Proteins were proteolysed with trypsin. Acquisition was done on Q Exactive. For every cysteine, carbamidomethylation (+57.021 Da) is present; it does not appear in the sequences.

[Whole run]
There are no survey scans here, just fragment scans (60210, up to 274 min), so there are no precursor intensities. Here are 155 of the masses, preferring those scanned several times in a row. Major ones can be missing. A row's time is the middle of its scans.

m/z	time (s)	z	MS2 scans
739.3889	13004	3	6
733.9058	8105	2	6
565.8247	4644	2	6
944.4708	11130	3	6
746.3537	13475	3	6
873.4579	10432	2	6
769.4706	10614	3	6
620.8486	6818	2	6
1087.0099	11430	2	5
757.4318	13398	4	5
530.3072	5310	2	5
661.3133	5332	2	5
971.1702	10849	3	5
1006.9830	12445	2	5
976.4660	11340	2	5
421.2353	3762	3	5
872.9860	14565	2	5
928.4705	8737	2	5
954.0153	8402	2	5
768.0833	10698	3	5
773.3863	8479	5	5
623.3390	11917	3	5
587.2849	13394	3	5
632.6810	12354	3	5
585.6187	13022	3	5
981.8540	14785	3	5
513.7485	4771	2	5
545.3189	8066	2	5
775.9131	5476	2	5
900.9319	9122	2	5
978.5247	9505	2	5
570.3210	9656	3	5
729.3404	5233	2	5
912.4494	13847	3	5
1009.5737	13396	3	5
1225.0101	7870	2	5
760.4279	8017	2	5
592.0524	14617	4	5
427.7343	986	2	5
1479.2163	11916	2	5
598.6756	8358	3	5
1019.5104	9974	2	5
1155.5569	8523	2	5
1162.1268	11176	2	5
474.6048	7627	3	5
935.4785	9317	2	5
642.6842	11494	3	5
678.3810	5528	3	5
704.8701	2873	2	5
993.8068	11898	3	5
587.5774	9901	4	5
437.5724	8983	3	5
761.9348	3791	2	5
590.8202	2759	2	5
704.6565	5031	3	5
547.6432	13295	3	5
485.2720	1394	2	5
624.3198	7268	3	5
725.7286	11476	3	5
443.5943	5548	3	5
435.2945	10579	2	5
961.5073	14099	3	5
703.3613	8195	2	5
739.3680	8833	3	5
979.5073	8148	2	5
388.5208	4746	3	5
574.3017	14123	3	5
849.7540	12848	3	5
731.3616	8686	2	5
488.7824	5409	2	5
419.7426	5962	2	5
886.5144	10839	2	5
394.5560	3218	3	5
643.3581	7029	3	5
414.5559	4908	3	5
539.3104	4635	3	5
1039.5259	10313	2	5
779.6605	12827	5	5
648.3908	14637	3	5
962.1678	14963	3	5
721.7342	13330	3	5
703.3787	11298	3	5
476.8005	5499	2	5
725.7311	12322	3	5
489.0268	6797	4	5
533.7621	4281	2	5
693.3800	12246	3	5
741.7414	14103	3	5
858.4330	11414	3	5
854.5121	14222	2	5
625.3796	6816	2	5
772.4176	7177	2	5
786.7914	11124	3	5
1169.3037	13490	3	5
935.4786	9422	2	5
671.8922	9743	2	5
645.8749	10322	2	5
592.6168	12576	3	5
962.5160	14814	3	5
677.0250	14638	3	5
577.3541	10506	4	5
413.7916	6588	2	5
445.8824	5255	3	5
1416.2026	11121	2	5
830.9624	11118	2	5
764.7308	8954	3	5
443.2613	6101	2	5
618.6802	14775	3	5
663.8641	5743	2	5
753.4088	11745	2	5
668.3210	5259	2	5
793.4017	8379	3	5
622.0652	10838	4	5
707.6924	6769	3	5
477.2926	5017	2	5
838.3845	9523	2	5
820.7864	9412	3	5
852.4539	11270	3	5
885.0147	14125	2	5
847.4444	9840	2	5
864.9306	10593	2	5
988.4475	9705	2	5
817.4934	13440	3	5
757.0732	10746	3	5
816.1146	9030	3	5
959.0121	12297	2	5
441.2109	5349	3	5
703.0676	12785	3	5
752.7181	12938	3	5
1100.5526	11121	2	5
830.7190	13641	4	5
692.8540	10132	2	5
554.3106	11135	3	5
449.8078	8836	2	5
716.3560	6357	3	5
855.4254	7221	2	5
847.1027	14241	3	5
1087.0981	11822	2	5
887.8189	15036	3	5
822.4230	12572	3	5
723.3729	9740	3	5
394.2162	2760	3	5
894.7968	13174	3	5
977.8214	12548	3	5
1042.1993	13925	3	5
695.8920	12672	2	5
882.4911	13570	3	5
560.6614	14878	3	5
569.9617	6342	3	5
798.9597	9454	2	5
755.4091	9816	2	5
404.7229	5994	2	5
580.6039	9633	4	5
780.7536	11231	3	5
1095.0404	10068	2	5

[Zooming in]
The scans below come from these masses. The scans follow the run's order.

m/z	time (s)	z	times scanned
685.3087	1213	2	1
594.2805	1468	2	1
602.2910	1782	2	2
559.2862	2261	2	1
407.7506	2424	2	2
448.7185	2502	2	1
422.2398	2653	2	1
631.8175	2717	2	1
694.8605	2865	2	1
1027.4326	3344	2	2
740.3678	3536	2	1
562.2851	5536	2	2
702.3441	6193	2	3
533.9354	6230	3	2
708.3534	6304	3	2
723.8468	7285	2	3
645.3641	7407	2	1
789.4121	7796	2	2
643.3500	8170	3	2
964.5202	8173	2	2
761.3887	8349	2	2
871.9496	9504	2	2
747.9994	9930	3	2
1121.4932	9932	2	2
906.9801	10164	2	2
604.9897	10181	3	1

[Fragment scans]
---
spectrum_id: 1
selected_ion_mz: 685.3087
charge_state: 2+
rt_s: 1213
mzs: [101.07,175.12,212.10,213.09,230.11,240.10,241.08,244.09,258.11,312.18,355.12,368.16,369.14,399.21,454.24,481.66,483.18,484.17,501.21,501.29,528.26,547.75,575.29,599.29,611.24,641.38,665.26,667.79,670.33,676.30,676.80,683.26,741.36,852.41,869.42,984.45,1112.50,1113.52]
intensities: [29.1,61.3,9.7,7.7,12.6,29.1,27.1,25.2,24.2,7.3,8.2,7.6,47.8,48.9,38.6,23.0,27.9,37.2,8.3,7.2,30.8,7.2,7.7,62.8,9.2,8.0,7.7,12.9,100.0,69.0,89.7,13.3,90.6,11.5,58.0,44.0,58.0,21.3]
Peaks accounted for: y1 = 175.12 | y2 = 312.18 | y3 = 399.21 | y4 = 528.26 | y5 = 599.29 | y6 = 670.33 | y7 = 741.36 | y8 = 869.42 | y9 = 984.45 | y10 = 1112.50 | b2 = 258.11 | y10-H2O 2+ = 547.75 | b2-H2O = 240.10 | b2-NH3 = 241.08 | b3-H2O = 368.16 | b3-NH3 = 369.14 | b4-H2O = 483.18 | b4-NH3 = 484.17 | b5-H2O = 611.24 | b6-NH3 = 683.26 | a1 = 101.07 | a2 = 230.11 | p-H2O 2+ = 676.30 | p-NH3 2+ = 676.80 | int. QD = 244.09
Match: QEQDQAAAESHR, 99%

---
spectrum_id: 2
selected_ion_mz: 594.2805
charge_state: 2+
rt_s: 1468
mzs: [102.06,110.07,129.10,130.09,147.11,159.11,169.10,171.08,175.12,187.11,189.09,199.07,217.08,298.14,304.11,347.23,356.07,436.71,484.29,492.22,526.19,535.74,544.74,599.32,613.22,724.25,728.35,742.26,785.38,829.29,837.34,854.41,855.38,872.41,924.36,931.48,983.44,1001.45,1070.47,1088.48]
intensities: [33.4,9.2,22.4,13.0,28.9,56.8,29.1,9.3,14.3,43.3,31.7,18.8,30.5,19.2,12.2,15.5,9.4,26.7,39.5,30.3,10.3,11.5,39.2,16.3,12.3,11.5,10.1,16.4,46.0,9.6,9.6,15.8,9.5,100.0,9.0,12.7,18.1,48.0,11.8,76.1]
Peaks accounted for: y1 = 147.11 | y3 = 347.23 | y4 = 484.29 | y5 = 599.32 | y7 = 785.38 | y8 = 872.41 | y8 2+ = 436.71 | y9 = 1001.45 | y10 = 1088.48 | y10 2+ = 544.74 | b2 = 187.11 | y1-H2O = 129.10 | y1-NH3 = 130.09 | y8-NH3 = 855.38 | y9-H2O = 983.44 | y9-H2O 2+ = 492.22 | y10-H2O = 1070.47 | y10-H2O 2+ = 535.74 | b2-H2O = 169.10 | b3-H2O = 298.14 | a2 = 159.11 | int. SE-CO = 189.09 | int. SE-H2O = 199.07 | int. SE = 217.08 | int. SES = 304.11 | imm. E = 102.06 | imm. H = 110.07
Match: VSESGEDHSIK, 99%

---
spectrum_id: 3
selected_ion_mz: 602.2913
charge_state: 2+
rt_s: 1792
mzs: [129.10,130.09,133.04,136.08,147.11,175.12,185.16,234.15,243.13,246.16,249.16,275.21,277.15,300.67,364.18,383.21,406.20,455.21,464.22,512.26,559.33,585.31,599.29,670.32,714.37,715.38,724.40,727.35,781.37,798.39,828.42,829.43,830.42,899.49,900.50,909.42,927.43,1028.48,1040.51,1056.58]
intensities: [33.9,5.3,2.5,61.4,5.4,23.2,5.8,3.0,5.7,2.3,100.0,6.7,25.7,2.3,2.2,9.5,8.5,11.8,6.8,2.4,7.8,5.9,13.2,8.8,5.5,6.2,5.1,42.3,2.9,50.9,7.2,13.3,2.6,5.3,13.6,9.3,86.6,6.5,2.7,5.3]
Peaks accounted for: y1 = 175.12 | y2 = 246.16 | y3 = 383.21 | y4 = 512.26 | y5 = 599.29 | y6 = 670.32 | y7 = 727.35 | y7 2+ = 364.18 | y8 = 798.39 | y9 = 927.43 | y9 2+ = 464.22 | y10 = 1040.51 | b2 = 277.15 | b3 = 406.20 | y8-NH3 = 781.37 | y9-H2O = 909.42 | y9-H2O 2+ = 455.21 | a2 = 249.16 | int. IE = 243.13 | imm. Y = 136.08
Match: YIEAGASEHAR, 99%

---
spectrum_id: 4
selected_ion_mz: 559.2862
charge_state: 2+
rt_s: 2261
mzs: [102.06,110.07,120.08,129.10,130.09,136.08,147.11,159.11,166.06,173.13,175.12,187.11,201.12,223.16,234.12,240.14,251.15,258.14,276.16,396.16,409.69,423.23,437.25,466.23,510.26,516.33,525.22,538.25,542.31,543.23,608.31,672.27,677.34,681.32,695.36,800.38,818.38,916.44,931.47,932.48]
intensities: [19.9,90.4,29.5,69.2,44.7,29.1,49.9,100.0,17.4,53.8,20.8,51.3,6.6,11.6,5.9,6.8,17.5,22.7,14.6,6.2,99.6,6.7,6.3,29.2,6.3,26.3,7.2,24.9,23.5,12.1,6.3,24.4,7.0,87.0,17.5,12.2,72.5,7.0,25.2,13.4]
Peaks accounted for: y1 = 147.11 | y2 = 276.16 | y3 = 423.23 | y4 = 510.26 | y6 = 681.32 | y7 = 818.38 | y7 2+ = 409.69 | y8 = 931.47 | y8 2+ = 466.23 | b2 = 187.11 | b4 = 437.25 | b6 = 608.31 | b7 = 695.36 | y1-H2O = 129.10 | y1-NH3 = 130.09 | y2-H2O = 258.14 | y7-H2O = 800.38 | b7-H2O = 677.34 | a2 = 159.11 | int. IH-CO = 223.16 | int. IH = 251.15 | int. HGNS = 396.16 | imm. H = 110.07 | imm. F = 120.08
Match: SVIHGNSFQ[Deamidated]K, 99%

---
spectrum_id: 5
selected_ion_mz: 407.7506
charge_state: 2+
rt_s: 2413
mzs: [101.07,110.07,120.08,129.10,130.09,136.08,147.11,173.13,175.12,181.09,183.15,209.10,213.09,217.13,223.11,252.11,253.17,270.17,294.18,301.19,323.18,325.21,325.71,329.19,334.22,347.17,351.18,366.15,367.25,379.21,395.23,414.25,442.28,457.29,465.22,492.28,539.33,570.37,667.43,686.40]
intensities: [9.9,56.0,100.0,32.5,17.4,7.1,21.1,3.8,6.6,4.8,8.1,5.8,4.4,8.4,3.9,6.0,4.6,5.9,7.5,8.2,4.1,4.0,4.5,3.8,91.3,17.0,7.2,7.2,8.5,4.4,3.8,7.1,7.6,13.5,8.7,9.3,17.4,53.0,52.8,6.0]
Peaks accounted for: y1 = 147.11 | y3 = 301.19 | y4 = 457.29 | y5 = 570.37 | y6 = 667.43 | y6 2+ = 334.22 | y1-H2O = 129.10 | y1-NH3 = 130.09 | y6-NH3 2+ = 325.71 | a2 = 217.13 | int. PLR = 367.25 | imm. F = 120.08
Match: FPLRPGK, 99%

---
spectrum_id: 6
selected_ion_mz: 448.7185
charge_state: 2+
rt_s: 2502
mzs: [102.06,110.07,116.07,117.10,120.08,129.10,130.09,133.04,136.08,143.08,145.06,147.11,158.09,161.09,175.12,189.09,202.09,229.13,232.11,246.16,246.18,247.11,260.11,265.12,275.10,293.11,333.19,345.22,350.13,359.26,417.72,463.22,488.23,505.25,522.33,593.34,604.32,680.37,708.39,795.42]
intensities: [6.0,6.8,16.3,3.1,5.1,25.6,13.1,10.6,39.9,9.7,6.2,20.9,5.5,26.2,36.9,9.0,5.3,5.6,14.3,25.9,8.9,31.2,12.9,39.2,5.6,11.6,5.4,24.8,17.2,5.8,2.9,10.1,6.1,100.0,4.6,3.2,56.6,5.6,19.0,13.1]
Peaks accounted for: y1 = 175.12 | y2 = 246.16 | y3 = 345.22 | y4 = 505.25 | y5 = 604.32 | b2 = 293.11 | y1-NH3 = 158.09 | y2-NH3 = 229.13 | y4-NH3 = 488.23 | b2-H2O = 275.10 | a1 = 102.06 | a2 = 265.12 | int. VC-CO = 232.11 | int. VC = 260.11 | imm. C(cam) = 133.04 | imm. Y = 136.08
Match: EYVCVAR, 99%
Looks chimeric with: TSGEYLVK (2+, m/z 448.74): y1 = 147.11 | b2 = 189.09 | y2 = 246.18 | y3 = 359.26 | y4 = 522.33 | y6 = 708.39 | y7 = 795.42

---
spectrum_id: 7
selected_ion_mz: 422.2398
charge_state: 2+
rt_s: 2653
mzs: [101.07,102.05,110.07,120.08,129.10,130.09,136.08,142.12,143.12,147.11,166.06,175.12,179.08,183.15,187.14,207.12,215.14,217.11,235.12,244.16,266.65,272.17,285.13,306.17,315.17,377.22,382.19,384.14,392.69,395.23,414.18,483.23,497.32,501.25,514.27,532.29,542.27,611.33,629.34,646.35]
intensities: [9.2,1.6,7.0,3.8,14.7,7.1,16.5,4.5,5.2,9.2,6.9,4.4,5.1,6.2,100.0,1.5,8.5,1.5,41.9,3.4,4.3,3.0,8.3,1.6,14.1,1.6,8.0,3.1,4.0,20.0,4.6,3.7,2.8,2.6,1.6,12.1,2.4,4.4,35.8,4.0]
Peaks accounted for: y1 = 147.11 | y3 = 395.23 | y4 = 532.29 | y4 2+ = 266.65 | y5 = 629.34 | y5 2+ = 315.17 | b2 = 215.14 | y1-H2O = 129.10 | y1-NH3 = 130.09 | y3-H2O = 377.22 | y4-H2O = 514.27 | y5-H2O = 611.33 | y5-H2O 2+ = 306.17 | a2 = 187.14 | int. PH-CO = 207.12 | int. PH = 235.12 | int. HF = 285.13 | int. PHF = 382.19 | int. PHFT = 483.23 | imm. H = 110.07 | imm. F = 120.08
Match: TLPHFTK, 90%

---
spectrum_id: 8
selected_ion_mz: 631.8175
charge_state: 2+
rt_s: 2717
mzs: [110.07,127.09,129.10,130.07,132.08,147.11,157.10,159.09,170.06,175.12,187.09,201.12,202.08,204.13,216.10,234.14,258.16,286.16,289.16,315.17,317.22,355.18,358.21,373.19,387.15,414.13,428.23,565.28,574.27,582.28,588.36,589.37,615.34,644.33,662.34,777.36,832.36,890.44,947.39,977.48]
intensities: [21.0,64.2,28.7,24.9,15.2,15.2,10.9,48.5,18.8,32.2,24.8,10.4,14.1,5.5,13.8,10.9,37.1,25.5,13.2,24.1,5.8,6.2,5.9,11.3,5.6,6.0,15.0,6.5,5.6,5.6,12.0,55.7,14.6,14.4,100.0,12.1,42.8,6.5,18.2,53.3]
Peaks accounted for: y1 = 147.11 | y2 = 234.14 | y4 = 428.23 | y5 = 565.28 | y6 = 662.34 | y7 = 777.36 | y8 = 890.44 | y9 = 977.48 | y10 2+ = 582.28 | b2 = 286.16 | b3 = 373.19 | y1-H2O = 129.10 | y6-H2O = 644.33 | b3-H2O = 355.18 | a2 = 258.16 | int. SI = 201.12 | imm. H = 110.07 | imm. W = 159.09
Match: VWSIDPHGHSK, 99%

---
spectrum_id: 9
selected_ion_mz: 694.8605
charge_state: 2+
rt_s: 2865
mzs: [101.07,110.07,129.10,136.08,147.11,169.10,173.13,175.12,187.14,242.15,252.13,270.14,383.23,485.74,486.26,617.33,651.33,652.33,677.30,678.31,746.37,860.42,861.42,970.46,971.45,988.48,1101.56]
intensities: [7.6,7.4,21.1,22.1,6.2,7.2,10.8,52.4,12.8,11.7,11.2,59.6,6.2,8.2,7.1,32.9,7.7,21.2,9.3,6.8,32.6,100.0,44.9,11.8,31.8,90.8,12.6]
Peaks accounted for: y1 = 175.12 | y5 = 617.33 | y6 = 746.37 | y7 = 860.42 | y8 = 988.48 | y9 = 1101.56 | y4-NH3 = 486.26 | y8-H2O = 970.46 | y8-NH3 = 971.45 | y8-H2O 2+ = 485.74 | b2-H2O = 169.10 | b3-H2O = 270.14 | b4-H2O = 383.23 | int. LQ = 242.15 | imm. Q = 101.07
Match: VSTLQNENNTLR, 99%

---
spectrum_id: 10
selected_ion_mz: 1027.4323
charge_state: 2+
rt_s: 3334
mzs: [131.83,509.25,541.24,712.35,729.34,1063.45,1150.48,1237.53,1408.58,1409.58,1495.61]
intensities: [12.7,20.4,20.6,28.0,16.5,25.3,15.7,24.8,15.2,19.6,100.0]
Peaks accounted for: y5 = 509.25 | y7 = 729.34 | y11 = 1063.45 | y12 = 1150.48 | y13 = 1237.53 | y15 = 1408.58 | y16 = 1495.61 | b8-H2O = 541.24 | y15 isotope = 1409.58
Match: GSGGGSGVSGNSSGGGYGYGGGYR, 90%

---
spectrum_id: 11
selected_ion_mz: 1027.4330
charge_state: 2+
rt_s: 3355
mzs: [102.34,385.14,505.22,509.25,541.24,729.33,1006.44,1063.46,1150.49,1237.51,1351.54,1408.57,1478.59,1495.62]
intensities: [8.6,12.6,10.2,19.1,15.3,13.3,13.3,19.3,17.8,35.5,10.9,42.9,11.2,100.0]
The same precursor as scan 10 and at about the same time. Shared peaks include scan 10's y5, y7, y11, y12, y13, y15 and y16.
Peaks accounted for: y5 = 509.25 | y7 = 729.33 | y10 = 1006.44 | y11 = 1063.46 | y12 = 1150.49 | y13 = 1237.51 | y14 = 1351.54 | y15 = 1408.57 | y16 = 1495.62 | y16-NH3 = 1478.59 | b6-H2O = 385.14 | b8-H2O = 541.24
Match: GSGGGSGVSGNSSGGGYGYGGGYR, 90%

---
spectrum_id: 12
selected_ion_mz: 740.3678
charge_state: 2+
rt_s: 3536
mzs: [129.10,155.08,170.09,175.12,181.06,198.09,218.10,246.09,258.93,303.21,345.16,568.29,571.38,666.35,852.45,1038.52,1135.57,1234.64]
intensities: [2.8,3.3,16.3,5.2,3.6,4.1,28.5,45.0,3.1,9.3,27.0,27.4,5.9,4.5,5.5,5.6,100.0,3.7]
Peaks accounted for: y1 = 175.12 | y2 = 303.21 | y5 = 666.35 | y7 = 852.45 | y9 = 1038.52 | y10 = 1135.57 | y10 2+ = 568.29 | y11 = 1234.64 | b2 = 246.09 | b3 = 345.16 | a2 = 218.10 | int. PG = 155.08
Match: NMVPGESVYGE[Methyl]KR, 85%; else something else, 15%

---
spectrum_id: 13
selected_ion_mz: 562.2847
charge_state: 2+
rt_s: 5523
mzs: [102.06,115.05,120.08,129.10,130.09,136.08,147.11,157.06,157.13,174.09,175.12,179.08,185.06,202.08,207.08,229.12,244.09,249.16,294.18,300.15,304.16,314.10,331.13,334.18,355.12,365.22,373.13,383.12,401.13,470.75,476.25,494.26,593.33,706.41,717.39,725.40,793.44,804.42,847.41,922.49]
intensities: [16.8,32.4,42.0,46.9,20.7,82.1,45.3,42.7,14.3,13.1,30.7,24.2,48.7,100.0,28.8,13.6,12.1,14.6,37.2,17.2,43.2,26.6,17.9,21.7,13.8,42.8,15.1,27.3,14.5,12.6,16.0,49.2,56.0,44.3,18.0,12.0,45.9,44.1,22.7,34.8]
Peaks accounted for: y1 = 147.11 | y2 = 294.18 | y3 = 365.22 | y4 = 494.26 | y5 = 593.33 | y6 = 706.41 | y7 = 793.44 | y8 = 922.49 | b2 = 202.08 | b3 = 331.13 | y1-H2O = 129.10 | y1-NH3 = 130.09 | y4-H2O = 476.25 | b2-NH3 = 185.06 | b3-NH3 = 314.10 | b4-NH3 = 401.13 | a2 = 174.09 | int. VE = 229.12 | int. NE = 244.09 | int. VEA = 300.15 | imm. E = 102.06 | imm. F = 120.08
Match: SNESLVEAFK, 99%

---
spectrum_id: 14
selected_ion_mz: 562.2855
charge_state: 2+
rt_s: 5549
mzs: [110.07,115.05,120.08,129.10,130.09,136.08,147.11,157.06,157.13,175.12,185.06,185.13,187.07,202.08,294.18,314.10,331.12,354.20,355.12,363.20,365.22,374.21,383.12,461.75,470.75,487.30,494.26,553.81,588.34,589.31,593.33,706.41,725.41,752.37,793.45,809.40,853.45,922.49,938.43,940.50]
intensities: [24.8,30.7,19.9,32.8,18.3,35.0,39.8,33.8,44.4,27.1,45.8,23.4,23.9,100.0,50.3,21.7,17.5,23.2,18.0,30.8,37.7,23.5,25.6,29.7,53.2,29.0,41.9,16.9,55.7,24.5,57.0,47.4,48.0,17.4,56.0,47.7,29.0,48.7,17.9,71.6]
The same precursor as scan 13 and at about the same time. Shared peaks include scan 13's y1, y2, y3, y4, y5, y6, y7 and y8.
Peaks accounted for: y1 = 147.11 | y2 = 294.18 | y3 = 365.22 | y4 = 494.26 | y5 = 593.33 | y6 = 706.41 | y7 = 793.45 | y8 = 922.49 | y8 2+ = 461.75 | b2 = 202.08 | b3 = 331.12 | y1-H2O = 129.10 | y1-NH3 = 130.09 | b2-NH3 = 185.06 | b3-NH3 = 314.10 | imm. F = 120.08
Match: SNESLVEAFK, 99%

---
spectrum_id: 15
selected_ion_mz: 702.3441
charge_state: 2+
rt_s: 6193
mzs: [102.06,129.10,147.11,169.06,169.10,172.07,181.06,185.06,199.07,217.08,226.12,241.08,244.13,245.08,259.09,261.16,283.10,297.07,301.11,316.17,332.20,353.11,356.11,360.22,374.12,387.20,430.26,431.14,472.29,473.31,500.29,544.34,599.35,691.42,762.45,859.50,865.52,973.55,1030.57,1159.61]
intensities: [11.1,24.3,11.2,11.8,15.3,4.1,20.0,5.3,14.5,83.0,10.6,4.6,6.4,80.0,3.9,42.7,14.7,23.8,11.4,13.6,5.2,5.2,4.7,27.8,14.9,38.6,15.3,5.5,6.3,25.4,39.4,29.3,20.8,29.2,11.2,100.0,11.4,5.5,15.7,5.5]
Peaks accounted for: y1 = 147.11 | y2 = 261.16 | y3 = 360.22 | y4 = 473.31 | y5 = 544.34 | y6 = 691.42 | y7 = 762.45 | y8 = 859.50 | y8 2+ = 430.26 | y9 = 973.55 | y10 = 1030.57 | y11 = 1159.61 | b2 = 245.08 | b3 = 374.12 | b4 = 431.14 | y1-H2O = 129.10 | y2-NH3 = 244.13 | b3-H2O = 356.11 | a2 = 217.08 | int. PA = 169.10 | int. GN = 172.07 | int. EE-H2O = 241.08 | int. EE = 259.09 | int. EGN-H2O = 283.10 | int. EGN = 301.11 | int. PAF = 316.17 | int. FAL = 332.20 | int. PAFA = 387.20 | int. PAFAL = 500.29 | int. PAFALV = 599.35 | imm. E = 102.06
Match: DEEGNPAFALVNK, 99%

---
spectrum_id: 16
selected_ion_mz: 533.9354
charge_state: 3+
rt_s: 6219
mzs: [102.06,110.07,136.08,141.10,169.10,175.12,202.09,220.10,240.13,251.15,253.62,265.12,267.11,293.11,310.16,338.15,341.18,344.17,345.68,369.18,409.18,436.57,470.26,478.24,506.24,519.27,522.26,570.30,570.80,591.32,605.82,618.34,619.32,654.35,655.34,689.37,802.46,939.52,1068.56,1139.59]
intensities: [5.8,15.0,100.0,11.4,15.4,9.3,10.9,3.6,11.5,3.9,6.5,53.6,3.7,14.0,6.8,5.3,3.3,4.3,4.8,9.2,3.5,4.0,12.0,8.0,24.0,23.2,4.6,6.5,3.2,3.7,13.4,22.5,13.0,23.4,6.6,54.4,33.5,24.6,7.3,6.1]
Peaks accounted for: y1 = 175.12 | y4 = 519.27 | y5 = 618.34 | y6 = 689.37 | y7 = 802.46 | y8 = 939.52 | y8 2+ = 470.26 | y9 = 1068.56 | y10 = 1139.59 | y10 2+ = 570.30 | y11 2+ = 605.82 | y12 2+ = 654.35 | y12 3+ = 436.57 | b2 = 293.11 | y2-NH3 = 344.17 | a2 = 265.12 | int. PA-CO = 141.10 | int. PA = 169.10 | int. PAA = 240.13 | int. HL = 251.15 | int. EH = 267.11 | int. AEH = 338.15 | int. EPAA = 369.18 | int. AAEH = 409.18 | int. PAAEH = 506.24 | imm. E = 102.06 | imm. H = 110.07 | imm. Y = 136.08
Match: YEPAAEHLAVSAWR, 99%

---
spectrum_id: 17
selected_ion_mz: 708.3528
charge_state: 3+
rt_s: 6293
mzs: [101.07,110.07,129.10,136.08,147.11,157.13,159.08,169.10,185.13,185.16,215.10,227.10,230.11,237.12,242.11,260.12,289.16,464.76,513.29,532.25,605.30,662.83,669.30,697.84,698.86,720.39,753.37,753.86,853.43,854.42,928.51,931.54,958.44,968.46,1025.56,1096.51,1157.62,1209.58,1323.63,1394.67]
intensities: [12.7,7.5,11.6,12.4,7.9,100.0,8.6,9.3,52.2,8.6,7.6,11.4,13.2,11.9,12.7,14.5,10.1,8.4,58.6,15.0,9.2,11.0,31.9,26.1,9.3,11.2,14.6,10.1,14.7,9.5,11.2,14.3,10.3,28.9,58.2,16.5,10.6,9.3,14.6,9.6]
Peaks accounted for: nothing assigned
Match: not identified

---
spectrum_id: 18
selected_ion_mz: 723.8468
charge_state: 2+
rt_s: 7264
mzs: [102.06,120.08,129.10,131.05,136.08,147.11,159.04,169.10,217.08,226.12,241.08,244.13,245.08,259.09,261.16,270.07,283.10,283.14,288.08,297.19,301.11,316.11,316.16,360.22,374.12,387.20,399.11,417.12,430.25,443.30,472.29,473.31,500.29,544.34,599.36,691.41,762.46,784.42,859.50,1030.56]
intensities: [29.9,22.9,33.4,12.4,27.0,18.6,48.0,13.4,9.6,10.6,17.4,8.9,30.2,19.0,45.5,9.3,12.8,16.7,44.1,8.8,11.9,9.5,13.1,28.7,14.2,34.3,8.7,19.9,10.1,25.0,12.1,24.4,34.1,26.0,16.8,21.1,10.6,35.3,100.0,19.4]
Compared with scan 15, this peptide measures about 43.01 Da heavier. Recurring here: scan 15's y3, y4, y5, y6, y7, y8, y8 2+ and y10. Shifted by that mass: that scan's b2 to 288.08, b3 to 417.12.
Peaks accounted for: y1 = 147.11 | y2 = 261.16 | y3 = 360.22 | y4 = 473.31 | y5 = 544.34 | y6 = 691.41 | y7 = 762.46 | y8 = 859.50 | y8 2+ = 430.25 | y10 = 1030.56 | b1 = 159.04 | b2 = 288.08 | b3 = 417.12 | y1-H2O = 129.10 | y2-NH3 = 244.13 | b2-H2O = 270.07 | b3-H2O = 399.11 | a1 = 131.05 | int. PA = 169.10 | int. EE-H2O = 241.08 | int. EE = 259.09 | int. EGN-H2O = 283.10 | int. EGN = 301.11 | int. EEG = 316.11 | int. PAF = 316.16 | int. PAFA = 387.20 | int. PAFAL = 500.29 | int. PAFALV = 599.36 | imm. E = 102.06 | imm. F = 120.08
Match: [Carbamyl]-DEEGNPAFALVNK, 85%; else something else, 15%

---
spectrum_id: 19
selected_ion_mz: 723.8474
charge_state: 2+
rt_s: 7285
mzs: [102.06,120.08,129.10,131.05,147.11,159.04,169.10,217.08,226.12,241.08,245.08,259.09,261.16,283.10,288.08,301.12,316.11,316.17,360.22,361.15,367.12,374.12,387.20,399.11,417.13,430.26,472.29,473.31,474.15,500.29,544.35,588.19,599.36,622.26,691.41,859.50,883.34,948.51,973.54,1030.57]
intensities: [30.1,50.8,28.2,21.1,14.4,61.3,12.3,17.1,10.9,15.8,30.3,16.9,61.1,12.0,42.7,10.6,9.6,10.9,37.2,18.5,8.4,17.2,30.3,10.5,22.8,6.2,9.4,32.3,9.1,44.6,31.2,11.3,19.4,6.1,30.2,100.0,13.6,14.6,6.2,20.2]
The same precursor as scan 18 and at about the same time. Recurring here: that scan's y2, y3, y4, y5, y6, y8, y8 2+ and y10.
Peaks accounted for: y1 = 147.11 | y2 = 261.16 | y3 = 360.22 | y4 = 473.31 | y5 = 544.35 | y6 = 691.41 | y8 = 859.50 | y8 2+ = 430.26 | y9 = 973.54 | y10 = 1030.57 | b1 = 159.04 | b2 = 288.08 | b3 = 417.13 | b4 = 474.15 | b5 = 588.19 | y1-H2O = 129.10 | b3-H2O = 399.11 | a1 = 131.05 | int. PA = 169.10 | int. EE-H2O = 241.08 | int. EE = 259.09 | int. EGN-H2O = 283.10 | int. EGN = 301.12 | int. EEG = 316.11 | int. PAF = 316.17 | int. PAFA = 387.20 | int. PAFAL = 500.29 | int. PAFALV = 599.36 | imm. E = 102.06 | imm. F = 120.08
Match: [Carbamyl]-DEEGNPAFALVNK, 85%; else something else, 15%

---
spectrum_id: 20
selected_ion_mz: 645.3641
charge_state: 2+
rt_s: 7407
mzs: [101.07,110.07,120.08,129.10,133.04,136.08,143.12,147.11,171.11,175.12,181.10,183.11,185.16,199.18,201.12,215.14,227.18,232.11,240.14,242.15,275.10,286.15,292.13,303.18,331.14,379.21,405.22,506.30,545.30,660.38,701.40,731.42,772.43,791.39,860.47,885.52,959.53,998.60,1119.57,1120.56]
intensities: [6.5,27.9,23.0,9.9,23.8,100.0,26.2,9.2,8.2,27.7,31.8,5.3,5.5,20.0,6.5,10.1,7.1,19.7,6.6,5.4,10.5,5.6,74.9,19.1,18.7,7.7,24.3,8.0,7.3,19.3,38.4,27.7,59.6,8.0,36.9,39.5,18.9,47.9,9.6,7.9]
Peaks accounted for: y1 = 175.12 | y2 = 303.18 | y4 = 545.30 | y6 = 701.40 | y7 = 772.43 | y8 = 885.52 | y9 = 998.60 | b2 = 292.13 | b3 = 405.22 | y2-NH3 = 286.15 | b2-NH3 = 275.10 | int. IL-CO = 199.18 | int. IL = 227.18 | int. QI = 242.15 | imm. Q = 101.07 | imm. Y = 136.08
Match: YQILAGVIEQR, 99%
Looks chimeric with: AVCVEAGMLALR (2+, m/z 645.34): b2 = 171.11 | b3 = 331.14 | y6 = 660.38 | y7 = 731.42 | y8 = 860.47 | y9 = 959.53 | y10 = 1119.57

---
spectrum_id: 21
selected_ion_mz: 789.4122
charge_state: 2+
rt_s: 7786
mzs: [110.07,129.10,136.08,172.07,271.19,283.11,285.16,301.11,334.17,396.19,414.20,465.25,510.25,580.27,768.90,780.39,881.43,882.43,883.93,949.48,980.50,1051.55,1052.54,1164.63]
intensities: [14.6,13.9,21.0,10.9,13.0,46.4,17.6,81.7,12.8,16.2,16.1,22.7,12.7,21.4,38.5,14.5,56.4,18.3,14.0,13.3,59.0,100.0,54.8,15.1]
Peaks accounted for: y4 = 465.25 | y5 = 580.27 | y7 = 780.39 | y8 = 881.43 | y9 = 980.50 | y10 = 1051.55 | y11 = 1164.63 | b3 = 301.11 | b4 = 414.20 | y1-H2O = 129.10 | y3-NH3 = 334.17 | b3-H2O = 283.11 | b4-H2O = 396.19 | b5-NH3 = 510.25 | int. GN = 172.07 | int. GNL = 285.16
Match: EGNLLAVTTVDNGFK, 99%

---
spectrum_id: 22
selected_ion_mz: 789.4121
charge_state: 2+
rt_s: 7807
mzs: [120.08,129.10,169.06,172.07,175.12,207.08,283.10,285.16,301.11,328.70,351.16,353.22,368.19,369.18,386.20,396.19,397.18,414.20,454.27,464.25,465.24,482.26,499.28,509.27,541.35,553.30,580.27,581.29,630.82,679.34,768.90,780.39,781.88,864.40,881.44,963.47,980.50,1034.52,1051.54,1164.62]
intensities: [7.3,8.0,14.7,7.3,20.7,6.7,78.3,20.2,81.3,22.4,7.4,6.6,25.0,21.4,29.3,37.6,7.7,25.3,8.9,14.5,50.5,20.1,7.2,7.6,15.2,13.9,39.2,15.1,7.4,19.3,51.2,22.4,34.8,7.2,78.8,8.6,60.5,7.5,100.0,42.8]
Same precursor as scan 21 and at about the same time. Recurring here: scan 21's b4, y4, y5, y7, y8, y9, y10 and y11.
Peaks accounted for: y4 = 465.24 | y5 = 580.27 | y6 = 679.34 | y7 = 780.39 | y8 = 881.44 | y9 = 980.50 | y10 = 1051.54 | y11 = 1164.62 | b3 = 301.11 | b4 = 414.20 | y1-H2O = 129.10 | y9-NH3 = 963.47 | y10-NH3 = 1034.52 | b2-H2O = 169.06 | b3-H2O = 283.10 | b4-H2O = 396.19 | b5-H2O = 509.27 | b6-NH3 = 581.29 | a4 = 386.20 | int. GN = 172.07 | int. GNL = 285.16 | imm. F = 120.08
Match: EGNLLAVTTVDNGFK, 99%

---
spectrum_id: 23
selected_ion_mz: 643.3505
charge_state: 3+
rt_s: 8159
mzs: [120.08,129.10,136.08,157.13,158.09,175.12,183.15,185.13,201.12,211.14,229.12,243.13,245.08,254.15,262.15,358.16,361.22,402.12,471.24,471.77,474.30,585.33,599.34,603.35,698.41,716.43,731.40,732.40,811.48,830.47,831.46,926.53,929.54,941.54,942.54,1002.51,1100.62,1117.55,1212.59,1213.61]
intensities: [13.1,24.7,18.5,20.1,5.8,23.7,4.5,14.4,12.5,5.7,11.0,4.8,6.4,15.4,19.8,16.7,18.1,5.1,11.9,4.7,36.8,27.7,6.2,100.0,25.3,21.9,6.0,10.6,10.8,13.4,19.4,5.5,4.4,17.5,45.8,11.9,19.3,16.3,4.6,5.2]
Peaks accounted for: y1 = 175.12 | y2 = 262.15 | y3 = 361.22 | y4 = 474.30 | y5 = 603.35 | y6 = 716.43 | y7 = 831.46 | y9 = 1002.51 | y10 = 1117.55 | b5 = 599.34 | b6 = 698.41 | b7 = 811.48 | b8 = 926.53 | b11 = 1212.59 | y1-NH3 = 158.09 | y5-H2O = 585.33 | y11-NH3 = 1213.61 | b2-NH3 = 211.14 | int. LD-CO = 201.12 | int. LD = 229.12 | int. EL = 243.13 | int. DIE = 358.16 | int. DGND = 402.12 | int. D[Methyl]ELV = 471.24
Match: VKD[Methyl]ELVLDGNDIELVSR, 40%; else VKDE[Methyl]LVLDGNDIELVSR, 20%; else VKDE[Methyl]IVLDGNDIELVSR, 20%; else something else, 20%

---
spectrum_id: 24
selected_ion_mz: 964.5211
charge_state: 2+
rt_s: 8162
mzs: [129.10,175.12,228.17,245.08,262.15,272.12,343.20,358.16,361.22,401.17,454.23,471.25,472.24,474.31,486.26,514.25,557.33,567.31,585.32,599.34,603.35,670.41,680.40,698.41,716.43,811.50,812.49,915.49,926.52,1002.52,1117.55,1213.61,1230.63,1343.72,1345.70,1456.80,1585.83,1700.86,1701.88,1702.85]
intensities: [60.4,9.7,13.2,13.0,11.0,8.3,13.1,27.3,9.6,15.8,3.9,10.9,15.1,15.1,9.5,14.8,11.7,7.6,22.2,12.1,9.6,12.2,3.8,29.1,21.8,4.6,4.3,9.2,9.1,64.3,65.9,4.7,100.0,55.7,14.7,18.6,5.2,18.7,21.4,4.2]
Peaks accounted for: nothing assigned
Match: no confident match

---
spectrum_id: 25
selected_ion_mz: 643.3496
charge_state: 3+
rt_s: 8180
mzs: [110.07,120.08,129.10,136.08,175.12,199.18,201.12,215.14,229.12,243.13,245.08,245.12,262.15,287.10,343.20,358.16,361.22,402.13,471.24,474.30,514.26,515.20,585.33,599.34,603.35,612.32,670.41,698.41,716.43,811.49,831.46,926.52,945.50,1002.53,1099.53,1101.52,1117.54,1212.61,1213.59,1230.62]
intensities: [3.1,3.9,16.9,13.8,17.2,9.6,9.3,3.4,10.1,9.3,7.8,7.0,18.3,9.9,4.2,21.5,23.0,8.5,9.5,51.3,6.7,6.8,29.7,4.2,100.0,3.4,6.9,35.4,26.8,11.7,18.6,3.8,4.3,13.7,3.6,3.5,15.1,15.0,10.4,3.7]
Peaks accounted for: y1 = 175.12 | y2 = 262.15 | y3 = 361.22 | y4 = 474.30 | y5 = 603.35 | y6 = 716.43 | y7 = 831.46 | y8 = 945.50 | y9 = 1002.53 | y10 = 1117.54 | y11 = 1230.62 | b3 = 343.20 | b5 = 599.34 | b6 = 698.41 | b7 = 811.49 | b8 = 926.52 | b11 = 1212.61 | y2-NH3 = 245.12 | y5-H2O = 585.33 | y10-H2O = 1099.53 | y11-NH3 = 1213.59 | a6 = 670.41 | int. LD-CO = 201.12 | int. IE-CO = 215.14 | int. LD = 229.12 | int. IE = 243.13 | int. DGN = 287.10 | int. DIE = 358.16 | int. DGND = 402.13 | int. DE[Methyl]LV = 471.24
Match: VKDE[Methyl]LVLDGNDIELVSR, 35%; else VKDE[Methyl]IVLDGNDIELVSR, 35%; else VKD[Methyl]ELVLDGNDIELVSR, 15%; else something else, 15%

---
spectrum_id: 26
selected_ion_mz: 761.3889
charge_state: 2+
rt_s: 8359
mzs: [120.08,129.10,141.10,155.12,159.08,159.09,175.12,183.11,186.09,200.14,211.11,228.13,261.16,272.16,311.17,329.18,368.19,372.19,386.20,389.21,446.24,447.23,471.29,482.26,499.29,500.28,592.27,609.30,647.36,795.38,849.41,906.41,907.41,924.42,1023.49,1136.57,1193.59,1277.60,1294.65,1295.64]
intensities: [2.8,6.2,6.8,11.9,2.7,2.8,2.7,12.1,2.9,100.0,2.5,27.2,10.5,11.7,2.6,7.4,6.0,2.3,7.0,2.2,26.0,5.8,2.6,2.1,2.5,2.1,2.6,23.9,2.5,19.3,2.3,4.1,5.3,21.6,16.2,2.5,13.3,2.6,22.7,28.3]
Peaks accounted for: y2 = 261.16 | y3 = 389.21 | y4 = 446.24 | y5 = 609.30 | y6 = 795.38 | y7 = 924.42 | y8 = 1023.49 | y9 = 1136.57 | y10 = 1193.59 | y11 = 1294.65 | b2 = 228.13 | b3 = 329.18 | b4 = 386.20 | b5 = 499.29 | y1-H2O = 129.10 | y3-NH3 = 372.19 | y5-NH3 = 592.27 | y7-H2O = 906.41 | b2-NH3 = 211.11 | b3-H2O = 311.17 | b4-H2O = 368.19 | b5-NH3 = 482.26 | a2 = 200.14 | a5 = 471.29 | int. TG = 159.08 | int. GQ = 186.09 | int. ITG = 272.16 | imm. W = 159.09
Match: NITGLVEWYGQNK, 99%

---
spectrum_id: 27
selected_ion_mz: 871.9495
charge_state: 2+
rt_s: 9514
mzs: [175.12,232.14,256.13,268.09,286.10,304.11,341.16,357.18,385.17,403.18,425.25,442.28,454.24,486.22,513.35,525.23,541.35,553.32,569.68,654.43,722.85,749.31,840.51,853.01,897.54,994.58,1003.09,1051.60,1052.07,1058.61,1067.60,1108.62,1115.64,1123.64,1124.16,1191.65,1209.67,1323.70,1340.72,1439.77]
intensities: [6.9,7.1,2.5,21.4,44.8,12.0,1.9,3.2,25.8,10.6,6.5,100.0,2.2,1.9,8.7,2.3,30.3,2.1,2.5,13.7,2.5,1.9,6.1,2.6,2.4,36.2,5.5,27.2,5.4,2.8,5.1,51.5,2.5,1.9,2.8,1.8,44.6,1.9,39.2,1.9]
Peaks accounted for: y1 = 175.12 | y2 = 232.14 | y4 = 442.28 | y5 = 541.35 | y6 = 654.43 | y7 = 840.51 | y8 = 897.54 | y9 = 994.58 | y10 = 1051.60 | y11 = 1108.62 | y12 = 1209.67 | y13 = 1340.72 | y14 = 1439.77 | b3 = 304.11 | b4 = 403.18 | b8 = 749.31 | y4-NH3 = 425.25 | y12-H2O = 1191.65 | y13-NH3 = 1323.70 | b3-H2O = 286.10 | b4-H2O = 385.17 | int. PGW = 341.16 | int. PGWI = 454.24 | int. PGWIV = 553.32
Match: DSTVMTGGPGWIVPLGR, 99%

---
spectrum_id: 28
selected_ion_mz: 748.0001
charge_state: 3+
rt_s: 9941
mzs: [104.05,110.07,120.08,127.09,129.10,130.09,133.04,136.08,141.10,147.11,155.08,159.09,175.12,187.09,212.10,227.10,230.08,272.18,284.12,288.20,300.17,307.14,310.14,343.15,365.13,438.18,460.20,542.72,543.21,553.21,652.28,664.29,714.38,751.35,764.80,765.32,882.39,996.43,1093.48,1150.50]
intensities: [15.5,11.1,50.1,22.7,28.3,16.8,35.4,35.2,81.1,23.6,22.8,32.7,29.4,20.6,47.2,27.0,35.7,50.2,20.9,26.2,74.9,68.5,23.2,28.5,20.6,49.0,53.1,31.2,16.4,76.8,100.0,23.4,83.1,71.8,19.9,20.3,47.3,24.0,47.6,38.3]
Peaks accounted for: y1 = 147.11 | y2 = 307.14 | y3 = 438.18 | y4 = 553.21 | y5 = 652.28 | y6 = 751.35 | y7 = 882.39 | y8 = 996.43 | y9 = 1093.48 | y10 = 1150.50 | b2 = 300.17 | b3 = 460.20 | b5 = 664.29 | y1-H2O = 129.10 | y1-NH3 = 130.09 | a2 = 272.18 | int. GP-CO = 127.09 | int. GP = 155.08 | int. PN = 212.10 | int. PE = 227.10 | int. GPE = 284.12 | int. CFG = 365.13 | imm. M = 104.05 | imm. F = 120.08 | imm. C(cam) = 133.04 | imm. W = 159.09
Match: IWCFGPETTGPNMVVDMCK, 99%

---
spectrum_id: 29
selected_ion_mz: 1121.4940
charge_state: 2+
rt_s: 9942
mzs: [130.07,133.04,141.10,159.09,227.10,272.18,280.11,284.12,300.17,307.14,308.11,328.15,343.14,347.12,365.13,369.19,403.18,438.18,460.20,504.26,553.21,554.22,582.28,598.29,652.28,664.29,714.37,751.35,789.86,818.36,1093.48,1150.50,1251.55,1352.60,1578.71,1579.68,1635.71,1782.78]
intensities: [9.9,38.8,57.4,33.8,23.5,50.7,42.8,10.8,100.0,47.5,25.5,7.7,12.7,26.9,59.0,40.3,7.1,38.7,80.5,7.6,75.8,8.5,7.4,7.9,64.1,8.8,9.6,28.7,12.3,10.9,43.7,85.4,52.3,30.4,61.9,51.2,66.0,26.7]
Same neutral mass as scan 28, in a different charge state and at about the same time. Recurring here: that scan's b5, y2, y3, y4, y5, y6, y9 and y10.
Peaks accounted for: y2 = 307.14 | y3 = 438.18 | y4 = 553.21 | y5 = 652.28 | y6 = 751.35 | y9 = 1093.48 | y10 = 1150.50 | y11 = 1251.55 | y12 = 1352.60 | y14 = 1578.71 | y14 2+ = 789.86 | y15 = 1635.71 | y15 2+ = 818.36 | y16 = 1782.78 | b2 = 300.17 | b3 = 460.20 | b5 = 664.29 | a2 = 272.18 | int. PE = 227.10 | int. CF-CO = 280.11 | int. GPE = 284.12 | int. CF = 308.11 | int. PET = 328.15 | int. PNM = 343.14 | int. WC = 347.12 | int. CFG = 365.13 | imm. C(cam) = 133.04 | imm. W = 159.09
Match: IWCFGPETTGPNMVVDMCK, 99%

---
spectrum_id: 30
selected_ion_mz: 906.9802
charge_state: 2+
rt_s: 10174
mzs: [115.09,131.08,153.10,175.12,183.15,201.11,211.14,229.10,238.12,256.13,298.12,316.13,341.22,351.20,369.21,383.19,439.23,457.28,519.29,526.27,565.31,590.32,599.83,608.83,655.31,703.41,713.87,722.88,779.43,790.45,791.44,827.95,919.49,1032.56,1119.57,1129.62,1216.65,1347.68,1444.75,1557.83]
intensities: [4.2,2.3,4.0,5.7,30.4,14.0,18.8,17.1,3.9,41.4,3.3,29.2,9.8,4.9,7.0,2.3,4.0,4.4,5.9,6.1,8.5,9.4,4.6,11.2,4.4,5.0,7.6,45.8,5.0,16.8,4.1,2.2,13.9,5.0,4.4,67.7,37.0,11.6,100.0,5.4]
Peaks accounted for: y1 = 175.12 | y5 = 519.29 | y6 = 590.32 | y7 = 703.41 | y8 = 790.45 | y9 = 919.49 | y10 = 1032.56 | y11 = 1129.62 | y11 2+ = 565.31 | y12 = 1216.65 | y12 2+ = 608.83 | y13 = 1347.68 | y14 = 1444.75 | y14 2+ = 722.88 | y15 = 1557.83 | y15 2+ = 779.43 | y16 2+ = 827.95 | b3 = 256.13 | b4 = 369.21 | y12-H2O 2+ = 599.83 | y14-H2O 2+ = 713.87 | b3-H2O = 238.12 | b4-H2O = 351.20 | a2 = 131.08 | a4 = 341.22 | int. PL-CO = 183.15 | int. PM-CO = 201.11 | int. PL = 211.14 | int. PM = 229.10 | int. PMS-H2O = 298.12 | int. PMS = 316.13 | int. PLPM = 439.23 | int. PLPMS = 526.27 | int. PMSPLE = 655.31
Match: SAPLPMSPLESLASSAVR, 70%; else SAPIPMSPLESLASSAVR, 30%
I/L variants: identical fragment masses.

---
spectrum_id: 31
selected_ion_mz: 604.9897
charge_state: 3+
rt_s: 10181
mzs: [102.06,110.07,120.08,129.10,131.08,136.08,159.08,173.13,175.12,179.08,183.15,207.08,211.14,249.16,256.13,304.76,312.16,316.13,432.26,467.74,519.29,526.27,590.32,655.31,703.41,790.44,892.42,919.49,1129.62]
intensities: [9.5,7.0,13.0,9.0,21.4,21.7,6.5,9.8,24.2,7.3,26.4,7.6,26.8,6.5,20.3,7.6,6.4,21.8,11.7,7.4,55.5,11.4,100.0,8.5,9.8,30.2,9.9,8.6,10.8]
Peaks accounted for: y1 = 175.12 | y4 = 432.26 | y5 = 519.29 | y6 = 590.32 | y7 = 703.41 | y8 = 790.44 | y9 = 919.49 | y11 = 1129.62 | b2 = 159.08 | b3 = 256.13 | a2 = 131.08 | int. PL-CO = 183.15 | int. PL = 211.14 | int. PMS = 316.13 | int. PLPMS = 526.27 | int. PMSPLE = 655.31 | imm. E = 102.06
Match: SAPLPMSPLESLASSAVR, 70%; else SAPIPMSPLESLASSAVR, 30%
I/L variants: identical fragment masses.

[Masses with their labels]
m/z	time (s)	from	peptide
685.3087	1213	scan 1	QEQDQAAAESHR
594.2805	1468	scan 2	VSESGEDHSIK
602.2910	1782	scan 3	YIEAGASEHAR
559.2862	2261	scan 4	SVIHGNSFQ[Deamidated]K
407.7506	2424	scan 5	FPLRPGK
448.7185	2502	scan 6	EYVCVAR
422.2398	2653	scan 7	TLPHFTK
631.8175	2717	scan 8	VWSIDPHGHSK
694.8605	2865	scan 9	VSTLQNENNTLR
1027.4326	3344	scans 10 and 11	GSGGGSGVSGNSSGGGYGYGGGYR
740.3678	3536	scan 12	NMVPGESVYGE[Methyl]KR
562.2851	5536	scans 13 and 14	SNESLVEAFK
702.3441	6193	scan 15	DEEGNPAFALVNK
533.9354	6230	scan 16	YEPAAEHLAVSAWR
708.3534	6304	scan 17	unknown
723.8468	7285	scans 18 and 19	[Carbamyl]-DEEGNPAFALVNK
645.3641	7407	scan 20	YQILAGVIEQR
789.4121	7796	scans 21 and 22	EGNLLAVTTVDNGFK
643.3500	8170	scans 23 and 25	VKD[Methyl]ELVLDGNDIELVSR (site uncertain)
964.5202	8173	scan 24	unknown
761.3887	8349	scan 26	NITGLVEWYGQNK
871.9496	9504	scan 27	DSTVMTGGPGWIVPLGR
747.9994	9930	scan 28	IWCFGPETTGPNMVVDMCK
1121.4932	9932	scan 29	IWCFGPETTGPNMVVDMCK
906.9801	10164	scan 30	SAPLPMSPLESLASSAVR (I or L uncertain)
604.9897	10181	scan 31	SAPLPMSPLESLASSAVR (I or L uncertain)